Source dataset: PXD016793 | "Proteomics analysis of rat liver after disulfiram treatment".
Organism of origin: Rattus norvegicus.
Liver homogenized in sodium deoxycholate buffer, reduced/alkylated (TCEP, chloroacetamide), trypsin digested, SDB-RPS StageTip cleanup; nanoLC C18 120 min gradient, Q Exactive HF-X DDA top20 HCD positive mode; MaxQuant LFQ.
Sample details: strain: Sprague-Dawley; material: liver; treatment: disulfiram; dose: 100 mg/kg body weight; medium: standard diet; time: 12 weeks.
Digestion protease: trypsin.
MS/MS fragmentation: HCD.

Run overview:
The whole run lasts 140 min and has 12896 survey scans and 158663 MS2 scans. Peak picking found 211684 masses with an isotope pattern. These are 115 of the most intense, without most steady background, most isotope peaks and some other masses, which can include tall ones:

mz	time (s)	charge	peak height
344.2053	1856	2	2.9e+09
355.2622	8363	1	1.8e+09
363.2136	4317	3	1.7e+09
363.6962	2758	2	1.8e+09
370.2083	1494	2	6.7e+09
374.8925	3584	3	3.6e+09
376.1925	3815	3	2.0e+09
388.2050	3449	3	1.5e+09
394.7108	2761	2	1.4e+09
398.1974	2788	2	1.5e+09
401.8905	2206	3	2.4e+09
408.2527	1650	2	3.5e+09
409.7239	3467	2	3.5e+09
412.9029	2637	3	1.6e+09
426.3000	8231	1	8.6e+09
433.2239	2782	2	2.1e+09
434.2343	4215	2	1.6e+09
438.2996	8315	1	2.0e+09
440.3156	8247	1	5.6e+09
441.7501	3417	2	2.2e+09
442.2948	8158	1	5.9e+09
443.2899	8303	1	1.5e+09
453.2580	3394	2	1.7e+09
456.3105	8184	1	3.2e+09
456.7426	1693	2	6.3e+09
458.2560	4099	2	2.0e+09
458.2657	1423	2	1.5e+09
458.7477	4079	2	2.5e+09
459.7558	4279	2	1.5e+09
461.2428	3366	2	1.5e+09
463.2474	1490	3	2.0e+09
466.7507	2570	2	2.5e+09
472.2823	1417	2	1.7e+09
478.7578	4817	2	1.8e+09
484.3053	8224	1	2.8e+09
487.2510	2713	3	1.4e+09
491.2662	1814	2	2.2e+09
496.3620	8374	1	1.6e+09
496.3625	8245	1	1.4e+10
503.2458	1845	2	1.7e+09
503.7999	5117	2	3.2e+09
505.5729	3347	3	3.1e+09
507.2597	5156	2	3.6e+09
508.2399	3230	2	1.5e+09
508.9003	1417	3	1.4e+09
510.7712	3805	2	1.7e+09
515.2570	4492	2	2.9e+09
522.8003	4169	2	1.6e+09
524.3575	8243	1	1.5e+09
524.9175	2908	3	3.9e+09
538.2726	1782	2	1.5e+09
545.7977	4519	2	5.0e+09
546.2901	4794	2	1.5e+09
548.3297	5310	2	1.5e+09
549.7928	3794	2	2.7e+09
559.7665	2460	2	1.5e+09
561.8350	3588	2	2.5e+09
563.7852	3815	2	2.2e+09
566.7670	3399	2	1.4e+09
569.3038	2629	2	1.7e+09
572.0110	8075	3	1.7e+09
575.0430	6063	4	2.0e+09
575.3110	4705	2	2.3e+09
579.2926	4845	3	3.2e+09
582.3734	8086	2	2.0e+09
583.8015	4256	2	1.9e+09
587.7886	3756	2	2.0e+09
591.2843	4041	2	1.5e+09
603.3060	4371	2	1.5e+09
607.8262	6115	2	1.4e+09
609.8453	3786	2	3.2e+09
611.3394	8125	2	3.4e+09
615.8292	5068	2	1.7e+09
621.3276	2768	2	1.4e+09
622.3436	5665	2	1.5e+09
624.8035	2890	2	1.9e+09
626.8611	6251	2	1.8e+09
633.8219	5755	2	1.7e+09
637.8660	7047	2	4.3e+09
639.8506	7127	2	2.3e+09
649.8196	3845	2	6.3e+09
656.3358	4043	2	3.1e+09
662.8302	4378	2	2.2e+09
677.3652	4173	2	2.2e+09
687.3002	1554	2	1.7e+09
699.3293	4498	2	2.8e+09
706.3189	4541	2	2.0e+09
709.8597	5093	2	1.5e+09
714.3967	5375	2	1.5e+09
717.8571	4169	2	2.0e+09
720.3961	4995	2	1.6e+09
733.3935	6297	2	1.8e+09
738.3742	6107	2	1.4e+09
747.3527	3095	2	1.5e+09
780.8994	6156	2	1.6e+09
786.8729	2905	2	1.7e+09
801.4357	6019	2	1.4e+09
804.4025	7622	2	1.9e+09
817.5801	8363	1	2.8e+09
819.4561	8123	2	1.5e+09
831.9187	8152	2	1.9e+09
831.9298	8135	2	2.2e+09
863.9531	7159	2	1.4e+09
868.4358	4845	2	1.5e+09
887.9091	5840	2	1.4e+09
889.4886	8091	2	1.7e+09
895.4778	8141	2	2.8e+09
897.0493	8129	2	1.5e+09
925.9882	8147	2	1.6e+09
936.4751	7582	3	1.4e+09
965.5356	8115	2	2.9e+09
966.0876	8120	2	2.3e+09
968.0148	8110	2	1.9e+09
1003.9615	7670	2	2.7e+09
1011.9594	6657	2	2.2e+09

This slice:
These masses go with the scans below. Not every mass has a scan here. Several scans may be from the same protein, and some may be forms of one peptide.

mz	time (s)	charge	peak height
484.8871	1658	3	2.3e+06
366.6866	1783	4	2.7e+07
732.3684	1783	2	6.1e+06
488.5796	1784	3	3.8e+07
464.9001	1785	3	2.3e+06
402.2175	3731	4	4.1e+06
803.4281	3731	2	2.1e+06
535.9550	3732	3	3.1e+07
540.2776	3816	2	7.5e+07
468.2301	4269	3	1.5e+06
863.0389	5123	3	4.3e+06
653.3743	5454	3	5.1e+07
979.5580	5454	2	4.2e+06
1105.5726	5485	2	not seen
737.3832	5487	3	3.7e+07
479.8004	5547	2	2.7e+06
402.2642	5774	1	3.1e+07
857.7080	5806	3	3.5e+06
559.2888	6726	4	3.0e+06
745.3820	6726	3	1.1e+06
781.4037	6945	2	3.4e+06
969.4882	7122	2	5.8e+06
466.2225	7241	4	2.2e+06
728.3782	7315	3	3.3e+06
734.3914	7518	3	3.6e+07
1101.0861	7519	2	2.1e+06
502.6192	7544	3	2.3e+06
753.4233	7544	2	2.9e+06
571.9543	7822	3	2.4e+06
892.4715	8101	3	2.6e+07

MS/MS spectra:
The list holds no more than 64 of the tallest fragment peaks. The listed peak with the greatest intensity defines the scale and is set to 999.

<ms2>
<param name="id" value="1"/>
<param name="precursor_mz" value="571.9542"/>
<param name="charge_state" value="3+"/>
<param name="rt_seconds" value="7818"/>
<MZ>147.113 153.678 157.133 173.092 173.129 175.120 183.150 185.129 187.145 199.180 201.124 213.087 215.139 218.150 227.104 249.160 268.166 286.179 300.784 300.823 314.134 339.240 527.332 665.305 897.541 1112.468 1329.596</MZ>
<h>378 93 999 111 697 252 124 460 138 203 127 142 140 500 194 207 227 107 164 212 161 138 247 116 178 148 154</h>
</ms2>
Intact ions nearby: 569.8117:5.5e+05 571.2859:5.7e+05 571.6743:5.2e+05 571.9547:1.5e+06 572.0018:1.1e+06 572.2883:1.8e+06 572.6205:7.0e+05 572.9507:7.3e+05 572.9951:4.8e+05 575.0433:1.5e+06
Annotated peaks: -
Suggested sequence: no reliable match

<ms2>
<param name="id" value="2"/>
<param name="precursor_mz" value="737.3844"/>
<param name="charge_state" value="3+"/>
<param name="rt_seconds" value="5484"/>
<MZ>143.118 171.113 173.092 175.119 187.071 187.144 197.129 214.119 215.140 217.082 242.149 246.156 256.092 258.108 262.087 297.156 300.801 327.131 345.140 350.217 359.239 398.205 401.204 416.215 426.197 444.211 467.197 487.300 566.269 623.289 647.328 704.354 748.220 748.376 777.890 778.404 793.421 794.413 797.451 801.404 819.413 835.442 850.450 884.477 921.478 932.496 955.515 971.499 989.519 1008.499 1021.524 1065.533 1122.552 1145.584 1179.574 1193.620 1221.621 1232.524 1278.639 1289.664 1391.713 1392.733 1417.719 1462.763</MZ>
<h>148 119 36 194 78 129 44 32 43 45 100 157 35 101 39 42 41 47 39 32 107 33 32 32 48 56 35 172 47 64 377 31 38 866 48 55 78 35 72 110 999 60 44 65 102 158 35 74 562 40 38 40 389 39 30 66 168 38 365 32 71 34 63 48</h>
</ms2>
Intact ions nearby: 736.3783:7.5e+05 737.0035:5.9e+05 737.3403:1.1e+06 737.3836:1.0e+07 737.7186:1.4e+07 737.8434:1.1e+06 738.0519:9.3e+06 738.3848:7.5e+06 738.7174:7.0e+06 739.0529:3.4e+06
Annotated peaks: [(819.413, "y7"), (748.376, "y6"), (989.519, "y9"), (1122.552, "b13"), (647.328, "y5"), (1278.639, "b15"), (175.119, "y1"), (487.300, "y4"), (1221.621, "b14"), (932.496, "y8"), (246.156, "y2"), (143.118, "internal GL-CO"), (171.113, "internal GL"), (801.404, "y7-H2O"), (359.239, "y3"), (921.478, "b10"), (258.108, "b3"), (242.149, "internal QI"), (793.421, "b8"), (187.071, "internal GE"), (971.499, "y9-H2O"), (1391.713, "b16"), (1193.620, "a14"), (1417.719, "y15"), (444.211, "b5"), (777.890, "y16++"), (1462.763, "b17"), (426.197, "b5-H2O"), (327.131, "b4-H2O"), (217.082, "internal ES"), (850.450, "b9"), (1008.499, "b11"), (1065.533, "b12"), (262.087, "internal TC(cam)"), (345.140, "b4"), (173.092, "internal AT"), (401.204, "y7-H2O++"), (416.215, "a5"), (1289.664, "y13"), (214.119, "internal GGV"), (350.217, "internal LVH")]
Suggested sequence: AGESVLVHGASGGVGLATC(cam)QIAR - very high, 99%
Source protein: Quinone oxidoreductase (Cryz, Q6AYT0)

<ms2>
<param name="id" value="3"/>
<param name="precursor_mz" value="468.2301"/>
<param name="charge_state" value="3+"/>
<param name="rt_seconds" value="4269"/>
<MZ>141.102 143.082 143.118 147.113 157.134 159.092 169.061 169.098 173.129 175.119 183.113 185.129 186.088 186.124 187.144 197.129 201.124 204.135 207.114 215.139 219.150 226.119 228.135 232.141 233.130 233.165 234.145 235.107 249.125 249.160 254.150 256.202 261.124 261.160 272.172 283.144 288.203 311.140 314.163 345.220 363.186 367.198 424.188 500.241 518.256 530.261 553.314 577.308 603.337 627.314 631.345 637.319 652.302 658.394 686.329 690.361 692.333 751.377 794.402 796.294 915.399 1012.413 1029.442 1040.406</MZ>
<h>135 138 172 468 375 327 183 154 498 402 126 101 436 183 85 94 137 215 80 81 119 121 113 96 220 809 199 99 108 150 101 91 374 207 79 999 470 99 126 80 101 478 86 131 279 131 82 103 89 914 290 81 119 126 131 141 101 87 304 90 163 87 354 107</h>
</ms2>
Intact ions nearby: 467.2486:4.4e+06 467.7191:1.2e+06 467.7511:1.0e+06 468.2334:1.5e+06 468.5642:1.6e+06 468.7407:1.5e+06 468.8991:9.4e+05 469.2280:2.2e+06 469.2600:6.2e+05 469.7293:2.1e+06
Annotated peaks: [(233.165, "a2"), (147.113, "y1"), (1029.442, "y8"), (159.092, "Imm-W"), (261.160, "b2"), (234.145, "y2"), (915.399, "y7"), (500.241, "y4"), (686.329, "y5"), (363.186, "y3"), (1012.413, "y8-NH3")]
Suggested sequence: IFINNDWHESK - very high, 99%
Source protein: a variant or close relative of Retinaldehyde dehydrogenase 3 (Aldh1a3, Q8K4D8)

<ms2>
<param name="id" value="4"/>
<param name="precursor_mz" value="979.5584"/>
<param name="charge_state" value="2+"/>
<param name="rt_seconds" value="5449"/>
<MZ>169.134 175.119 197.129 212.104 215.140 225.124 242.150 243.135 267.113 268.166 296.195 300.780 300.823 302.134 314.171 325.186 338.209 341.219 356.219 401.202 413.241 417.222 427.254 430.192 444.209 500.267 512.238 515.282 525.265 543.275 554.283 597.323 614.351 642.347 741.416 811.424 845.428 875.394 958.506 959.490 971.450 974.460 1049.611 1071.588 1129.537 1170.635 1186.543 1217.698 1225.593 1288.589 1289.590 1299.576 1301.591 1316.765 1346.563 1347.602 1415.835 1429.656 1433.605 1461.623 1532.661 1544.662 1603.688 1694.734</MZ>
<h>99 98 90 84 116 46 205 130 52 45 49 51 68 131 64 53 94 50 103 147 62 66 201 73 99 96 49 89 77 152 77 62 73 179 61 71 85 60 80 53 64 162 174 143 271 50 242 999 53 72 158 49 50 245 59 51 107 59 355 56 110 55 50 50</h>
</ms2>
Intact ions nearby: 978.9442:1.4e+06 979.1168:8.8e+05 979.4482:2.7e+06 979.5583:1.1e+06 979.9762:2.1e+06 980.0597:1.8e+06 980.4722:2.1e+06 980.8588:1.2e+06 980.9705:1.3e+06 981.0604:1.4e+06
Annotated peaks: [(1217.698, "y11"), (1316.765, "y12"), (242.150, "b2"), (642.347, "b6"), (1049.611, "y9"), (543.275, "b5"), (401.202, "internal SDVV"), (302.134, "internal SDV"), (1415.835, "y13"), (444.209, "b4"), (515.282, "a5"), (525.265, "b5-H2O"), (430.192, "internal QSDV"), (614.351, "a6"), (314.171, "internal DVV"), (413.241, "internal DVVV"), (741.416, "b7"), (341.219, "internal QVL"), (296.195, "internal VVP"), (225.124, "b2-NH3"), (268.166, "internal VPA")]
Suggested sequence: LQSDVVVPAPQSHQVLIK - high, 90%
Source protein: Quinone oxidoreductase (Cryz, Q6AYT0)

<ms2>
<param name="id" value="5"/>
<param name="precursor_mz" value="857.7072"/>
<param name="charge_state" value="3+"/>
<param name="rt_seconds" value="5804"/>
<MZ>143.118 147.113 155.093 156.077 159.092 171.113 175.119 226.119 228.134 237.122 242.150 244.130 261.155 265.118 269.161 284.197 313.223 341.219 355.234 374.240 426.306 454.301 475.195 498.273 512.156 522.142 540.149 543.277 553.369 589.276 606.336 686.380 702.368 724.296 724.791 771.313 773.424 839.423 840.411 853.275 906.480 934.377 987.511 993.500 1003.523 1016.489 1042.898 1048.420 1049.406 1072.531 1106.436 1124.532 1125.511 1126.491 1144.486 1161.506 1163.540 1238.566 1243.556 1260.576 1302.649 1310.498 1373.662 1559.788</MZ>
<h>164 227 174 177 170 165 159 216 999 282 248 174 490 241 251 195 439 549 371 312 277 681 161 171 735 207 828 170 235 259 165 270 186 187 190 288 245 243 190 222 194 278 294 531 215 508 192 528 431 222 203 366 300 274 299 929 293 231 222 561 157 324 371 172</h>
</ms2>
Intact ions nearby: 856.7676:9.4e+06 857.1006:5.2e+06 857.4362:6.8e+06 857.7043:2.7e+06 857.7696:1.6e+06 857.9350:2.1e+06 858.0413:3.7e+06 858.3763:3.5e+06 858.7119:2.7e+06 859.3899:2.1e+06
Annotated peaks: [(540.149, "b5"), (512.156, "a5"), (341.219, "internal ILN"), (993.500, "y9"), (1016.489, "y19++"), (261.155, "y2"), (1049.406, "b10"), (1124.532, "y10"), (1310.498, "b13"), (374.240, "y3"), (934.377, "b18++"), (147.113, "y1"), (853.275, "b8"), (522.142, "b5-H2O"), (1106.436, "b11"), (906.480, "y8"), (1042.898, "b20++"), (724.791, "b14++ iso1"), (724.296, "b14++"), (244.130, "y2-NH3")]
Suggested sequence: C(pyrocam)GDSHPESPVGFGHMSTTGC(cam)ILNK - moderate, 70%; another sequence or form - very low, 30%
Source protein: Choline/ethanolaminephosphotransferase 1 (Cept1, Q6AXM5), if the peptide is right

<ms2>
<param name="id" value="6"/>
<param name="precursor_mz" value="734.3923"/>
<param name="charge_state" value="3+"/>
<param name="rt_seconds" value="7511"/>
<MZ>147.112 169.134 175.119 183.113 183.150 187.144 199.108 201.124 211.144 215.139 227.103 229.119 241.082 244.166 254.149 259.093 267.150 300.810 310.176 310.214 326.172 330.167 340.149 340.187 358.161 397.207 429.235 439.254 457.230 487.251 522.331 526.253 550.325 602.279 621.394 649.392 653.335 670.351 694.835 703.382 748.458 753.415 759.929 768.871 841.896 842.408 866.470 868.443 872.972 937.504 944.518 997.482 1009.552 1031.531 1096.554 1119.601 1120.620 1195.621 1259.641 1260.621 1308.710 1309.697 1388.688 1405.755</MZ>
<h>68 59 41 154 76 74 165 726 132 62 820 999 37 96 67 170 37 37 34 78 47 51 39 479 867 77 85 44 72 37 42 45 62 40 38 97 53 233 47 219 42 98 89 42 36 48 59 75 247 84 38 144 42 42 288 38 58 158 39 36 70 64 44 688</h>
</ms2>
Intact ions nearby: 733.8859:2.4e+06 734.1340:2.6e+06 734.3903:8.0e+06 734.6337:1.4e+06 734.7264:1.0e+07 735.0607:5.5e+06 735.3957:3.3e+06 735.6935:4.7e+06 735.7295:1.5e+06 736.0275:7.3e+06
Annotated peaks: [(229.119, "b2"), (358.161, "b3"), (227.103, "internal PE"), (201.124, "a2"), (1405.755, "y12"), (340.187, "internal PEL"), (1096.554, "y9"), (872.972, "y15++"), (703.382, "y12++"), (259.093, "internal EE"), (199.108, "y3++"), (1195.621, "y10"), (997.482, "y8"), (211.144, "internal LP"), (753.415, "y6"), (649.392, "internal PELPLV"), (759.929, "y13++"), (429.235, "a4"), (937.504, "b17-H2O++"), (310.214, "internal PLV"), (397.207, "y3"), (183.150, "internal LP-CO"), (868.443, "y7"), (457.230, "b4"), (1308.710, "y11"), (147.112, "y1"), (550.325, "internal PELPL"), (330.167, "a3"), (326.172, "internal EVP"), (526.253, "y4"), (439.254, "internal VPEL"), (340.149, "b3-H2O"), (241.082, "internal EE-H2O"), (310.176, "y2")]
Suggested sequence: VEEVPELPLVVEDKVESYK - very high, 99%
Source protein: Large ribosomal subunit protein uL4 (Rpl4, P50878)
Apparently also in the isolation window: KGAGLENPVAVTIFFGANDSTLKDENPK (4+), giving y2 244.166, y4 487.251, y5 602.279, b7 670.351, b9 866.470, y9 1031.531

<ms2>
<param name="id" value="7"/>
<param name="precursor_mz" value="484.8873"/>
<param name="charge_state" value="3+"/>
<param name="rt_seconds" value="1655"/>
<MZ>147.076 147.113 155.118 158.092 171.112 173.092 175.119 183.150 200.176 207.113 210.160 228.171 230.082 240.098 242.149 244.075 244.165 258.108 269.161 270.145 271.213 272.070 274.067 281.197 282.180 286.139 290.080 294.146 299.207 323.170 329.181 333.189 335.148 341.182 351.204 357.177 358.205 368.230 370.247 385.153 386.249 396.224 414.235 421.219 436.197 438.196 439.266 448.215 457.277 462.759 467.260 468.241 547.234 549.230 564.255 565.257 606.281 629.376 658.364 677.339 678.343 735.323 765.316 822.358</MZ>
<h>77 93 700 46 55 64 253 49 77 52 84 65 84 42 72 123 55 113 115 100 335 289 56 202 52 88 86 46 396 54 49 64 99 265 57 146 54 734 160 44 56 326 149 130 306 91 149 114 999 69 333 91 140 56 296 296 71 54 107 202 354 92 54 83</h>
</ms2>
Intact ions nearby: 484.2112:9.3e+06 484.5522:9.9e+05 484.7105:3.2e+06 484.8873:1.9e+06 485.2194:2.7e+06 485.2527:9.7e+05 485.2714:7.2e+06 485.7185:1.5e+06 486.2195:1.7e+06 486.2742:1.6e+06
Annotated peaks: [(175.119, "y1"), (448.215, "y4"), (333.189, "y3"), (173.092, "b2"), (765.316, "y7"), (158.092, "y1-NH3")]
Suggested sequence: ATEQEKDAMDSAR picked at isotope +1 - moderate, 65%; another sequence or form - very low, 35%
Source protein: Ecm29 proteasome adaptor and scaffold (Ecpas, A0A8I6A123), if the peptide is right

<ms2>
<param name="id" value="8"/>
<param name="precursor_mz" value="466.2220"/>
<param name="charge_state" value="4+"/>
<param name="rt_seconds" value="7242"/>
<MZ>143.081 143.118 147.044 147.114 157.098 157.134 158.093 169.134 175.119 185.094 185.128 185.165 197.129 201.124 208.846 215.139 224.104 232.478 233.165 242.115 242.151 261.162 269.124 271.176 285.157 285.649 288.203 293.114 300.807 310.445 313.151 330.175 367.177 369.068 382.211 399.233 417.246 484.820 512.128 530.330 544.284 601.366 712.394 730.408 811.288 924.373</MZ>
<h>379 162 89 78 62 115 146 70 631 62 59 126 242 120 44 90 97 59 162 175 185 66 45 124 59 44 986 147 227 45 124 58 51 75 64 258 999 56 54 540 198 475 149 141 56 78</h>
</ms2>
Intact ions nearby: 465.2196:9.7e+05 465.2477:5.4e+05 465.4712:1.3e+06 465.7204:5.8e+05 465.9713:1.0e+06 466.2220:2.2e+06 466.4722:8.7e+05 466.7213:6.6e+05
Annotated peaks: -
Suggested sequence: no confident match

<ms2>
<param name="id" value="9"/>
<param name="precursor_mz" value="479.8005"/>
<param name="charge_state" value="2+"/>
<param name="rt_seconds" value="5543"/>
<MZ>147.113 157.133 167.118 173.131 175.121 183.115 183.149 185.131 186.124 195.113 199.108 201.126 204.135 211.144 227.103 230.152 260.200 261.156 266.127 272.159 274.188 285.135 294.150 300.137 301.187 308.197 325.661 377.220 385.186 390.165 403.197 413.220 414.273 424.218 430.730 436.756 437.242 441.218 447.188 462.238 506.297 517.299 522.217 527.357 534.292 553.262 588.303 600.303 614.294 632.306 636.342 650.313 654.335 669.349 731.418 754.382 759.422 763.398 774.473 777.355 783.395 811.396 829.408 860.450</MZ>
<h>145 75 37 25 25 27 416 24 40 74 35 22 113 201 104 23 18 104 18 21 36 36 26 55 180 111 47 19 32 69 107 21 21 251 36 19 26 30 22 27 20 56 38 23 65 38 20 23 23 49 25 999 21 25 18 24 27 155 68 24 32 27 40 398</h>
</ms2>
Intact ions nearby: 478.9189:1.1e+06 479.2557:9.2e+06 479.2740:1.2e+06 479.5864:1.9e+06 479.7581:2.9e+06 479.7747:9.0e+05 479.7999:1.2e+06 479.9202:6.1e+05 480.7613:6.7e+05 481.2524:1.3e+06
Annotated peaks: -
Suggested sequence: unassigned

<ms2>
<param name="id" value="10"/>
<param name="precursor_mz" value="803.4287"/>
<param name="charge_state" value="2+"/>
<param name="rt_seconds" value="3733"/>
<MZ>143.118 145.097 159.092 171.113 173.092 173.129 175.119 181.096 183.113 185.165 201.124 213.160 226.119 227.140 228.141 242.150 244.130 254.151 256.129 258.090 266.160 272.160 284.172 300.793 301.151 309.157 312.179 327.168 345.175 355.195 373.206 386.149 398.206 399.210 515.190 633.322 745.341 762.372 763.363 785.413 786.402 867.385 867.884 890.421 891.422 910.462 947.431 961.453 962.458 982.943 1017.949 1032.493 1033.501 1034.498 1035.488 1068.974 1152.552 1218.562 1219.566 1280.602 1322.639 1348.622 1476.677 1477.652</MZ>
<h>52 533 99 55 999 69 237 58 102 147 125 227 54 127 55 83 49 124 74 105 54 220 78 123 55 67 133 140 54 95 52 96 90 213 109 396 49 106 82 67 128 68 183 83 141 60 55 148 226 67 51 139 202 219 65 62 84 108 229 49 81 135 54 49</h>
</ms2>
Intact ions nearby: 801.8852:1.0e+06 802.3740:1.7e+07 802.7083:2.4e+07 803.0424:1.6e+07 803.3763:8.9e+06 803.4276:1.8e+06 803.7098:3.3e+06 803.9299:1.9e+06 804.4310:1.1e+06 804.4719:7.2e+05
Annotated peaks: [(213.160, "b2"), (185.165, "a2"), (1152.552, "y10"), (284.172, "y2"), (910.462, "y7"), (266.160, "y2-H2O"), (1280.602, "y11")]
Suggested sequence: LVLQNGAHEVFNHK - high, 90%
Source protein: Quinone oxidoreductase (Cryz, Q6AYT0)
Apparently also in the isolation window: TAVTAAGTPC(cam)QEWAAQEPHSHR (3+), giving b2 173.092, y1 175.119, b3 272.160, y2 312.179, b4 373.206, y3 399.210, y5 633.322, y7 890.421, y9 1032.493

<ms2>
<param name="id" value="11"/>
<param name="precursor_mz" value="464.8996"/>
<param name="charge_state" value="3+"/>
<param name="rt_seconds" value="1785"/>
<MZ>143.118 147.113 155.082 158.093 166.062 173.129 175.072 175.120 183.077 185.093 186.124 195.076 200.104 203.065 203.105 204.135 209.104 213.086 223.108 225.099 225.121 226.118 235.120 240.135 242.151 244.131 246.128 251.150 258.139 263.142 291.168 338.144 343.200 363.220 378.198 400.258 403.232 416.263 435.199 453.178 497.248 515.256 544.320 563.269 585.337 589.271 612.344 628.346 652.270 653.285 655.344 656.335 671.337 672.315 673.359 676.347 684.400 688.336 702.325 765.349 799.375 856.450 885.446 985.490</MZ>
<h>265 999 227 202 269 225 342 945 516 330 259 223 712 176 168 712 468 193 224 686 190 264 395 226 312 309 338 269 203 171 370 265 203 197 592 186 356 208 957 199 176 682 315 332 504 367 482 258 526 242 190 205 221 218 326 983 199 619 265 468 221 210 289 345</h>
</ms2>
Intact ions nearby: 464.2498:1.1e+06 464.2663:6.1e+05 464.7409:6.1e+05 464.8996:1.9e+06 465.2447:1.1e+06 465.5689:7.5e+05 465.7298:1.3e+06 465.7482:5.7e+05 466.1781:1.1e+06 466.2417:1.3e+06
Annotated peaks: [(147.113, "y1"), (200.104, "b2"), (204.135, "y2"), (515.256, "y5"), (378.198, "y4"), (652.270, "b6"), (183.077, "b2-NH3"), (765.349, "b7"), (291.168, "y3"), (985.490, "y9"), (338.144, "internal AHE"), (186.124, "y2-H2O"), (628.346, "y6"), (856.450, "y8"), (497.248, "y5-H2O")]
Suggested sequence: AQAHEDIIHSSGK - very high, 99%
Source protein: Quinone oxidoreductase (Cryz, Q6AYT0)

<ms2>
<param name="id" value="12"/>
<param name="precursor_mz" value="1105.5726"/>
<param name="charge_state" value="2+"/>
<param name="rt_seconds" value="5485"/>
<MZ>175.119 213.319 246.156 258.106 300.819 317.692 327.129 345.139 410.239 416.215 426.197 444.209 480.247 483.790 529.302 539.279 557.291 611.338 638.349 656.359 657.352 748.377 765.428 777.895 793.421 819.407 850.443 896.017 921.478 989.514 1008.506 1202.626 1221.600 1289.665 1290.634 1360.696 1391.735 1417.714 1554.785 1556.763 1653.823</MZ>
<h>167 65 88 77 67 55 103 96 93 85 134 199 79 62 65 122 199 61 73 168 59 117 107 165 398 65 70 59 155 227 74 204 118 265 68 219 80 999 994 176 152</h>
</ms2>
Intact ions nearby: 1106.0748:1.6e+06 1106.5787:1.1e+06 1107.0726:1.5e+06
Same neutral mass as scan 2, in a different charge state and at about the same time. Shared peaks include that scan's y1, y2, y6, y7, y9, y13, y15 and y16++.
Annotated peaks: [(1417.714, "y15"), (1554.785, "y16"), (793.421, "b8"), (1289.665, "y13"), (989.514, "y9"), (1360.696, "y14"), (1202.626, "y12"), (557.291, "b6"), (444.209, "b5"), (656.359, "b7"), (175.119, "y1"), (777.895, "y16++"), (921.478, "b10"), (1653.823, "y17"), (426.197, "b5-H2O"), (539.279, "b6-H2O"), (1221.600, "b14"), (748.377, "y6"), (765.428, "a8"), (327.129, "b4-H2O"), (345.139, "b4"), (246.156, "y2"), (416.215, "a5"), (1391.735, "b16"), (258.106, "b3"), (1008.506, "b11"), (638.349, "b7-H2O"), (850.443, "b9"), (819.407, "y7")]
Suggested sequence: AGESVLVHGASGGVGLATC(cam)QIAR - very high, 99%
Source protein: Quinone oxidoreductase (Cryz, Q6AYT0)

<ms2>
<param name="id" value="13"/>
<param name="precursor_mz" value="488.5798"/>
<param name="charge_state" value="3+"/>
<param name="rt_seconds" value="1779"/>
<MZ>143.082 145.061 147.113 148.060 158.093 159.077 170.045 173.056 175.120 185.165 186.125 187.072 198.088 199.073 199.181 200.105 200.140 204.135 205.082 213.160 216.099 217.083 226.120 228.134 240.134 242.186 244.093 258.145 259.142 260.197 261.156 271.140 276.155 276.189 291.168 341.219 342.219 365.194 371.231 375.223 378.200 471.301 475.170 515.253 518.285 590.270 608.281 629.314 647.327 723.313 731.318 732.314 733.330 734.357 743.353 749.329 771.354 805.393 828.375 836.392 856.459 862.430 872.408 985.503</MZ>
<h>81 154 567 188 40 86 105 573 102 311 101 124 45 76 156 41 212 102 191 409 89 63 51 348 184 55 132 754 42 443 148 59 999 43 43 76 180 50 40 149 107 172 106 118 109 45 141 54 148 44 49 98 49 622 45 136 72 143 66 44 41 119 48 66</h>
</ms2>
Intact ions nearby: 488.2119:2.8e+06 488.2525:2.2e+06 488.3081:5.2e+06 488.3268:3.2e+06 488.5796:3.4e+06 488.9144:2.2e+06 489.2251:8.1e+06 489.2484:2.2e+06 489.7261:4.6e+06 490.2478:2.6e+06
Compared with scan 11, the neutral mass is about 71.04 Da heavier. The two peak together, so the shorter may have broken off the longer in the ion source. Recurring here: that scan's y1, y2, y3, y4, y5, y8 and y9. Moved by the same mass: scan 11's b2 to 271.140 (b3 here), b6 to 723.313 (b7 here), b7 to 836.392 (b8 here).
Annotated peaks: [(147.113, "y1"), (608.281, "b6"), (515.253, "y5"), (378.200, "y4"), (204.135, "y2"), (186.125, "y2-H2O"), (143.082, "b2"), (985.503, "y9"), (271.140, "b3"), (590.270, "b6-H2O"), (723.313, "b7"), (836.392, "b8"), (291.168, "y3"), (856.459, "y8")]
Suggested sequence: AAQAHEDIIHSSGK - high, 90%
Source protein: Quinone oxidoreductase (Cryz, Q6AYT0)
Apparently also in the isolation window: DGASEEEIK (2+), giving b2 173.056, b3 244.093, y2 260.197, y4 518.285, y5 647.327, y6 734.357, y7 805.393

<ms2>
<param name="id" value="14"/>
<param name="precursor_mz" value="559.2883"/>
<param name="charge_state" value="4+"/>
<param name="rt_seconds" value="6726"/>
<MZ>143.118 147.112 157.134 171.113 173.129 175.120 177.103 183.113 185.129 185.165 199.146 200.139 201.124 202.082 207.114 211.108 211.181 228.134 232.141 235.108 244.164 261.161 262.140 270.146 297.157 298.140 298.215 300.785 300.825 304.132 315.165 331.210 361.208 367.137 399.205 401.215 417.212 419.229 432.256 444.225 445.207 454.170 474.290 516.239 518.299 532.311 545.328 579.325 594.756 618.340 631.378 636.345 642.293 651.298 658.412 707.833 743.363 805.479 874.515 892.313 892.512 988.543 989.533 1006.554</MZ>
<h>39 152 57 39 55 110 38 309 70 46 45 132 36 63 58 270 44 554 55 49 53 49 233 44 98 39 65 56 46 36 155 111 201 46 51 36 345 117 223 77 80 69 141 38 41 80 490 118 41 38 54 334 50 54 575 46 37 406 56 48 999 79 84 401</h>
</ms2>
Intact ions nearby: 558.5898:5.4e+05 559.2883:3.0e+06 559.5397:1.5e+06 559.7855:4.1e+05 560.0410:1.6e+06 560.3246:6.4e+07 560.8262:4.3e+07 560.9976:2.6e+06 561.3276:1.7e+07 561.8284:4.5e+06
Annotated peaks: [(636.345, "y6"), (432.256, "y4"), (579.325, "y5"), (331.210, "y3"), (175.120, "y1"), (454.170, "b4"), (202.082, "a2"), (232.141, "y2"), (651.298, "b12++"), (642.293, "b12-H2O++"), (367.137, "b3"), (707.833, "b13++"), (594.756, "b11++"), (618.340, "y6-H2O"), (743.363, "b14++")]
Suggested sequence: DNHSPEVQHGSLLALGFTVGR - very high, 99%
Source protein: Ecm29 proteasome adaptor and scaffold (Ecpas, A0A8I6A123)

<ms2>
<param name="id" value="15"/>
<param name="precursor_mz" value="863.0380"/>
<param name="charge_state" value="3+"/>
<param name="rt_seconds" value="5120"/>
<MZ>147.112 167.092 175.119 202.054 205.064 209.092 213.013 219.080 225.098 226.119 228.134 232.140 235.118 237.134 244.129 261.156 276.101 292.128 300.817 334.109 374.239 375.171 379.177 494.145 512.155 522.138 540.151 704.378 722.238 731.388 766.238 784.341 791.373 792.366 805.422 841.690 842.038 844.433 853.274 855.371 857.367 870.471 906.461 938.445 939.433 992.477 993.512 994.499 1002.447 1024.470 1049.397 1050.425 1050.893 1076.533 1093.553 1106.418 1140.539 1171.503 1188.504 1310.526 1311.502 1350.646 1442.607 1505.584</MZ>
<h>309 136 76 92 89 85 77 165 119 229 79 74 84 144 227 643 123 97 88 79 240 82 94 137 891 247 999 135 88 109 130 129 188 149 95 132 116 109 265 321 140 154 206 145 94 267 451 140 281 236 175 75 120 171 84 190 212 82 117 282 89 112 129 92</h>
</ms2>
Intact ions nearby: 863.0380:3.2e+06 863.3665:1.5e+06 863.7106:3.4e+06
Annotated peaks: [(540.151, "b5"), (512.155, "a5"), (261.156, "y2"), (993.512, "y9"), (147.112, "y1"), (1310.526, "b13"), (992.477, "y19-CH4SO++"), (853.274, "b8"), (522.138, "b5-H2O"), (374.239, "y3"), (1024.470, "y19++"), (244.129, "y2-NH3"), (1140.539, "y10"), (906.461, "y8"), (1106.418, "b11"), (1049.397, "b10"), (1076.533, "y10-CH4SO"), (857.367, "p-NH3+++"), (704.378, "y6"), (766.238, "b7"), (1050.893, "b20++"), (225.098, "internal SH"), (805.422, "y7"), (235.118, "internal HP"), (228.134, "internal LN")]
Suggested sequence: C(pyrocam)GDSHPESPVGFGHM(ox)STTGC(cam)ILNK - moderate, 70%; another sequence or form - very low, 30%
Source protein: Choline/ethanolaminephosphotransferase 1 (Cept1, Q6AXM5), if the peptide is right

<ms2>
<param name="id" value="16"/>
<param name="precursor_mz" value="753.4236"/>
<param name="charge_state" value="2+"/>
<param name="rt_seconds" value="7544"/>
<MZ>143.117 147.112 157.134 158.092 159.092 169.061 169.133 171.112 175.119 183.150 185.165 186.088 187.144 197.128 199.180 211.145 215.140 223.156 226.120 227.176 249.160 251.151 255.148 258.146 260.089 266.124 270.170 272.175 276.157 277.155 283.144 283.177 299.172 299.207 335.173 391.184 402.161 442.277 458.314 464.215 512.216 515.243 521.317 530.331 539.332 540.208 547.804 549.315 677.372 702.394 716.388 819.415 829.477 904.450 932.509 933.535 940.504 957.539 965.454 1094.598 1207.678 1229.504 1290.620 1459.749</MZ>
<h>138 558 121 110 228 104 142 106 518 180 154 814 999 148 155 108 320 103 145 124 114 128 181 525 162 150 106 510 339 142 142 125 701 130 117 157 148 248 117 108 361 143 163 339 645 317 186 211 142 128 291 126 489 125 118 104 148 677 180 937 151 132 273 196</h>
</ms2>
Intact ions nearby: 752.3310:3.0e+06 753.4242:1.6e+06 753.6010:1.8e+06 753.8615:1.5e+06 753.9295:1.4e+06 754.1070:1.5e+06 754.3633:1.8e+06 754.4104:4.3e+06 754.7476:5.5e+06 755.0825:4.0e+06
Annotated peaks: [(1094.598, "y9"), (186.088, "b2"), (299.172, "b3"), (957.539, "y8"), (175.119, "y1"), (829.477, "y7"), (530.331, "y4"), (716.388, "y6"), (549.315, "b5"), (547.804, "y9++"), (521.317, "a5"), (1207.678, "y10"), (940.504, "y8-NH3"), (677.372, "b6"), (158.092, "a2"), (169.061, "b2-NH3")]
Suggested sequence: GQLLHQLADLIER - very high, 99%
Source protein: Retinaldehyde dehydrogenase 3 (Aldh1a3, Q8K4D8)
Apparently also in the isolation window: SGDAAIVDMVPGKPM(ox)C(cam)VESFSDYPPLGR (4+), giving b3 260.089, b5 402.161, y4 442.277, b6 515.243, y5 539.332, y6 702.394, y8 904.450

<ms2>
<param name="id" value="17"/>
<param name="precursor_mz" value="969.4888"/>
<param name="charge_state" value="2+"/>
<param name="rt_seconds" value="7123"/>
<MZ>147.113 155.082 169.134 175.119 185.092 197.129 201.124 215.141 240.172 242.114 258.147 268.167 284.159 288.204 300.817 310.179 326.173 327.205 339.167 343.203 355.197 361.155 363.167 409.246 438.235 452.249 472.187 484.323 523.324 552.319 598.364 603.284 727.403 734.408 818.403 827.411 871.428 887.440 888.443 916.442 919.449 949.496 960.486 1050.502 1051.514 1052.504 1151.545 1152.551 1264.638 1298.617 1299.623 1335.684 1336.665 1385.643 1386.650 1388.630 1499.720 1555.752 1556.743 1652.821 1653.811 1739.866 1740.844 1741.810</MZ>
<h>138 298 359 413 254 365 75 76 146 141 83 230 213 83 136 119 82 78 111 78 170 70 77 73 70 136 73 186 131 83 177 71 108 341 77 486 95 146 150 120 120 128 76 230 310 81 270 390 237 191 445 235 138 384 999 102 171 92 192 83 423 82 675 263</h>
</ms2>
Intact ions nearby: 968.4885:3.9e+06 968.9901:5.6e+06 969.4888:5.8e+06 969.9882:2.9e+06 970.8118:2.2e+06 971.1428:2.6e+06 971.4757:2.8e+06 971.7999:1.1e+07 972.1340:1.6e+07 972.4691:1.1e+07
Annotated peaks: [(734.408, "y6"), (1264.638, "y11"), (1335.684, "y12"), (147.113, "y1"), (949.496, "y8"), (310.179, "y2"), (215.141, "a2"), (960.486, "p-H2O++"), (472.187, "b4-H2O"), (409.246, "y3"), (603.284, "b5")]
Suggested sequence: ELC(cam)SLASDLSQPDLVYK - moderate, 70%; another sequence or form - very low, 30%
Source protein: Ecm29 proteasome adaptor and scaffold (Ecpas, A0A8I6A123), if the peptide is right

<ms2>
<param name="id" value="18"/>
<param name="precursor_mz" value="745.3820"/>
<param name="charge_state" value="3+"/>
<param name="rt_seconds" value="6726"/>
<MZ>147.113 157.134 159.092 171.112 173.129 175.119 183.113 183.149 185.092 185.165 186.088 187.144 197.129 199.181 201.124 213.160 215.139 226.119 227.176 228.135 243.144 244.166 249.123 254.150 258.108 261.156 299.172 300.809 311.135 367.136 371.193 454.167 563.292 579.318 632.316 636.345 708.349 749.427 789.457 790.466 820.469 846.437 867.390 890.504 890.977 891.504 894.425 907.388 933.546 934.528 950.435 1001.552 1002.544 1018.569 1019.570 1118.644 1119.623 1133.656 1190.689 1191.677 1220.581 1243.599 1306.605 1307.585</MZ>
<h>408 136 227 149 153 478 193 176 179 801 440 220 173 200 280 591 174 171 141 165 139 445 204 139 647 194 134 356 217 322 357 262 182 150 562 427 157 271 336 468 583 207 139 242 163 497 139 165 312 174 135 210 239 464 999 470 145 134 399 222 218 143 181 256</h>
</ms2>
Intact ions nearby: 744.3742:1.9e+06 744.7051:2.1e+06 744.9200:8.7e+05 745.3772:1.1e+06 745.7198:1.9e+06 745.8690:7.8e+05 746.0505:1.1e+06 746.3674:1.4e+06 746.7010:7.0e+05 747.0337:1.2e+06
Same neutral mass as scan 14, at another charge and at about the same time. Recurring here: scan 14's b3, b4, y1, y5 and y6.
Annotated peaks: [(820.469, "y8"), (175.119, "y1"), (636.345, "y6"), (1190.689, "y12"), (367.136, "b3"), (933.546, "y9"), (749.427, "y7"), (454.167, "b4"), (907.388, "b8"), (890.977, "y17++"), (579.318, "y5"), (1133.656, "y11")]
Suggested sequence: DNHSPEVQHGSLLALGFTVGR - very high, 99%
Source protein: Ecm29 proteasome adaptor and scaffold (Ecpas, A0A8I6A123)
Apparently also in the isolation window: GAELVQTPLQLYR (2+), giving b3 258.108, b4 371.193, y6 789.457, y7 890.504, y8 1018.569

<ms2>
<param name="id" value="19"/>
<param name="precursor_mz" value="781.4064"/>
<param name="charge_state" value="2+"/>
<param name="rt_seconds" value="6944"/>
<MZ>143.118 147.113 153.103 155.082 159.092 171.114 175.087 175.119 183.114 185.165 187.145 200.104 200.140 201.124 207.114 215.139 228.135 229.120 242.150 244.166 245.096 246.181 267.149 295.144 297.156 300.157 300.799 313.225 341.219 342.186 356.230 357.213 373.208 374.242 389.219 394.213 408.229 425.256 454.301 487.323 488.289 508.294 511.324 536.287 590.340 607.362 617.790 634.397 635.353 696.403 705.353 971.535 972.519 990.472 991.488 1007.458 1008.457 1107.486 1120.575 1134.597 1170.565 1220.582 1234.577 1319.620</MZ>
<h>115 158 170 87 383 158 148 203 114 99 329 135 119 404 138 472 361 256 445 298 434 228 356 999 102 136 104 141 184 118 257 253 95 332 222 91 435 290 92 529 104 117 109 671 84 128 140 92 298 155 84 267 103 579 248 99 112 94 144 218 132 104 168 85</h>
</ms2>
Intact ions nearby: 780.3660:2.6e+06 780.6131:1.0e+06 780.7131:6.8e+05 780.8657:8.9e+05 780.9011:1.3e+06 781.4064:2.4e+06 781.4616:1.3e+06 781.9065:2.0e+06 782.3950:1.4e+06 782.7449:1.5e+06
Annotated peaks: [(201.124, "a2"), (244.166, "y2"), (971.535, "y9"), (229.120, "b2"), (1134.597, "y10"), (147.113, "y1"), (696.403, "y7"), (300.157, "b3"), (511.324, "y5"), (454.301, "y4")]
Suggested sequence: DLAQYFQGQGPLPK - high, 90%
Source protein: Interferon regulatory factor 9 (Irf9, A0A8I5ZQE9)

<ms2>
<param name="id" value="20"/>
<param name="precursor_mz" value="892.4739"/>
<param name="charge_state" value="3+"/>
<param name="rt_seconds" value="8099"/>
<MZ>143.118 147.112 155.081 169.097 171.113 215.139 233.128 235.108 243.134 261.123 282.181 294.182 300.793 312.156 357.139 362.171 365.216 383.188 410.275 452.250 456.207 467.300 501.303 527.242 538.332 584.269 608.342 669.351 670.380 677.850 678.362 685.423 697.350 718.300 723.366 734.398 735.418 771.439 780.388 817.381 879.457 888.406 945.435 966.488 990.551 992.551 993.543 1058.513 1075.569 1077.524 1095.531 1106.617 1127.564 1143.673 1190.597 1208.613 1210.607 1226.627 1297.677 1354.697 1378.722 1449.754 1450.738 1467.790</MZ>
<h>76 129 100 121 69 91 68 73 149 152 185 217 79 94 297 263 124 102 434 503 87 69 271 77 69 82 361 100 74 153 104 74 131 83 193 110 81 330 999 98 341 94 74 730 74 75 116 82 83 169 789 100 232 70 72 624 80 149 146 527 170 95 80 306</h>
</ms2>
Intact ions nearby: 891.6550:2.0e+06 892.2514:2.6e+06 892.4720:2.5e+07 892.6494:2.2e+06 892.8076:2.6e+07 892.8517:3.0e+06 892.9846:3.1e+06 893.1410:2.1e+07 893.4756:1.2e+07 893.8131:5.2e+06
Annotated peaks: [(780.388, "y8"), (1095.531, "y11"), (966.488, "y10"), (1208.613, "y12"), (1354.697, "b14"), (452.250, "y4"), (410.275, "b4"), (608.342, "y6"), (879.457, "y9"), (771.439, "b7"), (1467.790, "b15"), (357.139, "internal PGSD"), (362.171, "internal PYT"), (1127.564, "b11"), (294.182, "y2"), (723.366, "y7"), (282.181, "internal PAL"), (1378.722, "y14"), (1077.524, "y11-H2O"), (677.850, "b14++"), (261.123, "internal PY"), (243.134, "internal IE"), (1226.627, "b12"), (1297.677, "b13"), (147.112, "y1"), (365.216, "y3"), (169.097, "internal PA"), (734.398, "b15++"), (155.081, "internal PG"), (1449.754, "y15"), (215.139, "internal IE-CO"), (456.207, "internal PGSDV"), (527.242, "internal PGSDVA"), (143.118, "internal VA-CO"), (1190.597, "y12-H2O"), (171.113, "internal VA"), (233.128, "internal PY-CO")]
Suggested sequence: KPALPYTPGSDVAGIIESVGDGVSAFK - very high, 99%
Source protein: Quinone oxidoreductase (Cryz, Q6AYT0)

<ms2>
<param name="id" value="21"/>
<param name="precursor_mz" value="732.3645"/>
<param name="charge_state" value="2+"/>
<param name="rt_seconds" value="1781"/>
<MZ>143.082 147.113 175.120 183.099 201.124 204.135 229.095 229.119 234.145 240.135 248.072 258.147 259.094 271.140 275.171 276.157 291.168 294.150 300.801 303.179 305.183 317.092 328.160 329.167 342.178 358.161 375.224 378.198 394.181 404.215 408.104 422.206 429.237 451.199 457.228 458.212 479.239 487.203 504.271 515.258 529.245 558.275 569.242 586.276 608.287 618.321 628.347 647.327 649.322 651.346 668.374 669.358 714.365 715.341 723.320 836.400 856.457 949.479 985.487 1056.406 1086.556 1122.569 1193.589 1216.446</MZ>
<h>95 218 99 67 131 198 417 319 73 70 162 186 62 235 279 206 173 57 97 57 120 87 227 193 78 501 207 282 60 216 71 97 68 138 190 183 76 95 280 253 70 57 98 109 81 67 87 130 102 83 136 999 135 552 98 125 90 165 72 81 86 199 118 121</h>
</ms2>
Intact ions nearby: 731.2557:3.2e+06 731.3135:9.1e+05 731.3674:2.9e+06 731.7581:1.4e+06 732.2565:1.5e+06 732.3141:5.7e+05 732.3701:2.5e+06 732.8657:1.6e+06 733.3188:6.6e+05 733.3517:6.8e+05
The same neutral mass as scan 13, in a different charge state and at about the same time. Shared peaks include scan 13's b8, y1, y2, y3, y4, y5, y8 and y9.
Annotated peaks: [(358.161, "internal EDI"), (378.198, "y4"), (515.258, "y5"), (271.140, "b3"), (147.113, "y1"), (1122.569, "y10"), (204.135, "y2"), (291.168, "y3"), (949.479, "b9"), (836.400, "b8"), (1193.589, "y11"), (723.320, "b7"), (143.082, "b2"), (856.457, "y8"), (628.347, "y6"), (1086.556, "b10"), (608.287, "b6"), (342.178, "b4"), (479.239, "b5"), (985.487, "y9")]
Suggested sequence: AAQAHEDIIHSSGK - very high, 99%
Source protein: Quinone oxidoreductase (Cryz, Q6AYT0)

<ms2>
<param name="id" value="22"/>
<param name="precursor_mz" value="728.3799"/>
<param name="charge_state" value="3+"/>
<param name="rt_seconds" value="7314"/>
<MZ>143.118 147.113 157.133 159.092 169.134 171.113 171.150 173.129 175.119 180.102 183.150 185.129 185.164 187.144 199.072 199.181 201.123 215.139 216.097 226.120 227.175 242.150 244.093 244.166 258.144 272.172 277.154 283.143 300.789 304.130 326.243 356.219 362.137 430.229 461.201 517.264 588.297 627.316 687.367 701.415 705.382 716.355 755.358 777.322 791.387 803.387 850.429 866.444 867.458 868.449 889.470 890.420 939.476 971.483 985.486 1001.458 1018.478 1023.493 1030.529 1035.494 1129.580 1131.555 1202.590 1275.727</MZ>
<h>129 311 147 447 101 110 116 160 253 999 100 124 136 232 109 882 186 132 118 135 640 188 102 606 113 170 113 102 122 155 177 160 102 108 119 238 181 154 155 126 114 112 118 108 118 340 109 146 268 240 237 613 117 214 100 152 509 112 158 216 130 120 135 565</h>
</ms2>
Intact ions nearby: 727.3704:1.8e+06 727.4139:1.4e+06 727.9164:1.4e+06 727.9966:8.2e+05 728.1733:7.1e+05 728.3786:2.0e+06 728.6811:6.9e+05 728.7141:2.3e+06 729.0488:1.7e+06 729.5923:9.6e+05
Annotated peaks: [(199.181, "a2"), (227.175, "b2"), (890.420, "y9"), (244.166, "y2"), (1018.478, "y10"), (803.387, "y8"), (147.113, "y1"), (868.449, "b7"), (517.264, "y5"), (242.150, "internal IQ"), (588.297, "y6"), (356.219, "b3"), (687.367, "b6-H2O"), (1001.458, "y10-NH3"), (157.133, "internal LA-CO"), (1202.590, "y12"), (185.129, "internal LA"), (1131.555, "y11"), (216.097, "internal QS"), (705.382, "b6"), (277.154, "internal YL"), (716.355, "y7"), (850.429, "b7-H2O"), (430.229, "y4")]
Suggested sequence: IIEYSVYLAIQSSQASGEPK - very high, 99%
Source protein: Host cell factor 1 (Hcfc1, D3ZN95)

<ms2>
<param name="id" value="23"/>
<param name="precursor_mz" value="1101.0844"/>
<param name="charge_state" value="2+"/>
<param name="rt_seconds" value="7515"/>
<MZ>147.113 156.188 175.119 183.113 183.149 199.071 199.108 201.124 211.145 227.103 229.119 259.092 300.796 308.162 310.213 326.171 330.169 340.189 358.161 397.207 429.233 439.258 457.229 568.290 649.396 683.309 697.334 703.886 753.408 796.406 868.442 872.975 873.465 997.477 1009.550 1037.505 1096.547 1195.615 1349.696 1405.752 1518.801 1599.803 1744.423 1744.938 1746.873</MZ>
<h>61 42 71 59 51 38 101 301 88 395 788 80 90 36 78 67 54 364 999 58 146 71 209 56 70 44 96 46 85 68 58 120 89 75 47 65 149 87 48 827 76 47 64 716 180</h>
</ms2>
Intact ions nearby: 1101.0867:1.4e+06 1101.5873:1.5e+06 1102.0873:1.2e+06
The same neutral mass as scan 6, at another charge and at about the same time. Shared peaks include scan 6's y3, y6, y7, y8, y9, y10, y12 and y15++.
Annotated peaks: [(358.161, "b3"), (1405.752, "y12"), (229.119, "b2"), (1744.938, "y15"), (227.103, "internal PE"), (340.189, "internal PEL"), (201.124, "a2"), (457.229, "b4"), (1096.547, "y9"), (429.233, "a4"), (872.975, "y15++"), (199.108, "internal PE-CO"), (211.145, "internal LP"), (1195.615, "y10"), (753.408, "y6"), (259.092, "internal EE"), (310.213, "internal PLV"), (997.477, "y8"), (796.406, "b7"), (326.171, "internal EVP"), (147.113, "y1"), (868.442, "y7"), (397.207, "y3"), (330.169, "a3"), (183.149, "internal LP-CO"), (308.162, "internal EVP-H2O")]
Suggested sequence: VEEVPELPLVVEDKVESYK - very high, 99%
Source protein: Large ribosomal subunit protein uL4 (Rpl4, P50878)

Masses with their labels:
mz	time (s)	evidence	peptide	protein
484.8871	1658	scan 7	ATEQEKDAMDSAR picked at isotope +1 (uncertain)	Ecpas, if the peptide is right
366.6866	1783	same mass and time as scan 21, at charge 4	AAQAHEDIIHSSGK	Cryz
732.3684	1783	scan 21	AAQAHEDIIHSSGK	Cryz
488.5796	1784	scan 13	AAQAHEDIIHSSGK	Cryz
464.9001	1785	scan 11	AQAHEDIIHSSGK	Cryz
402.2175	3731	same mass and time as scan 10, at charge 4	LVLQNGAHEVFNHK	Cryz
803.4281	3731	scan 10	LVLQNGAHEVFNHK	Cryz
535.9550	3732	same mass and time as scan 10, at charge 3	LVLQNGAHEVFNHK	Cryz
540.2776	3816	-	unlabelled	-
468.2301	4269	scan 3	IFINNDWHESK	a variant or close relative of Aldh1a3
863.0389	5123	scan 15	C(pyrocam)GDSHPESPVGFGHM(ox)STTGC(cam)ILNK (uncertain)	Cept1, if the peptide is right
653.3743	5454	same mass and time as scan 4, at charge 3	LQSDVVVPAPQSHQVLIK	Cryz
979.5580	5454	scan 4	LQSDVVVPAPQSHQVLIK	Cryz
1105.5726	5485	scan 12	AGESVLVHGASGGVGLATC(cam)QIAR	Cryz
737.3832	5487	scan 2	AGESVLVHGASGGVGLATC(cam)QIAR	Cryz
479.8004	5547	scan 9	unlabelled	-
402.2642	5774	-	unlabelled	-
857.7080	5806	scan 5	C(pyrocam)GDSHPESPVGFGHMSTTGC(cam)ILNK (uncertain)	Cept1, if the peptide is right
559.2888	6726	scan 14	DNHSPEVQHGSLLALGFTVGR	Ecpas
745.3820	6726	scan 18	DNHSPEVQHGSLLALGFTVGR	Ecpas
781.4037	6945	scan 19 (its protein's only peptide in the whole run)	DLAQYFQGQGPLPK	Irf9 (rests on one peptide)
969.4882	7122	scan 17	ELC(cam)SLASDLSQPDLVYK (uncertain)	Ecpas, if the peptide is right
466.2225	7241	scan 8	unlabelled	-
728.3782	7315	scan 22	IIEYSVYLAIQSSQASGEPK	Hcfc1
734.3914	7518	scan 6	VEEVPELPLVVEDKVESYK	Rpl4
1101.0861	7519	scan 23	VEEVPELPLVVEDKVESYK	Rpl4
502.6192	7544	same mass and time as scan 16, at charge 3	GQLLHQLADLIER	Aldh1a3
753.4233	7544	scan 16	GQLLHQLADLIER	Aldh1a3
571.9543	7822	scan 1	unlabelled	-
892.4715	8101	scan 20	KPALPYTPGSDVAGIIESVGDGVSAFK	Cryz

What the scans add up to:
- Scans 2, 4, 10, 11, 12, 13, 20 and 21: 6 peptides of Quinone oxidoreductase (Cryz, Q6AYT0). These scans cover residues 24-41, 62-88, 148-170, 188-201 and 308-321 of its 329 residues.
- Scans 3 and 16: 2 peptides of Retinaldehyde dehydrogenase 3 (Aldh1a3, Q8K4D8) or of its close relatives.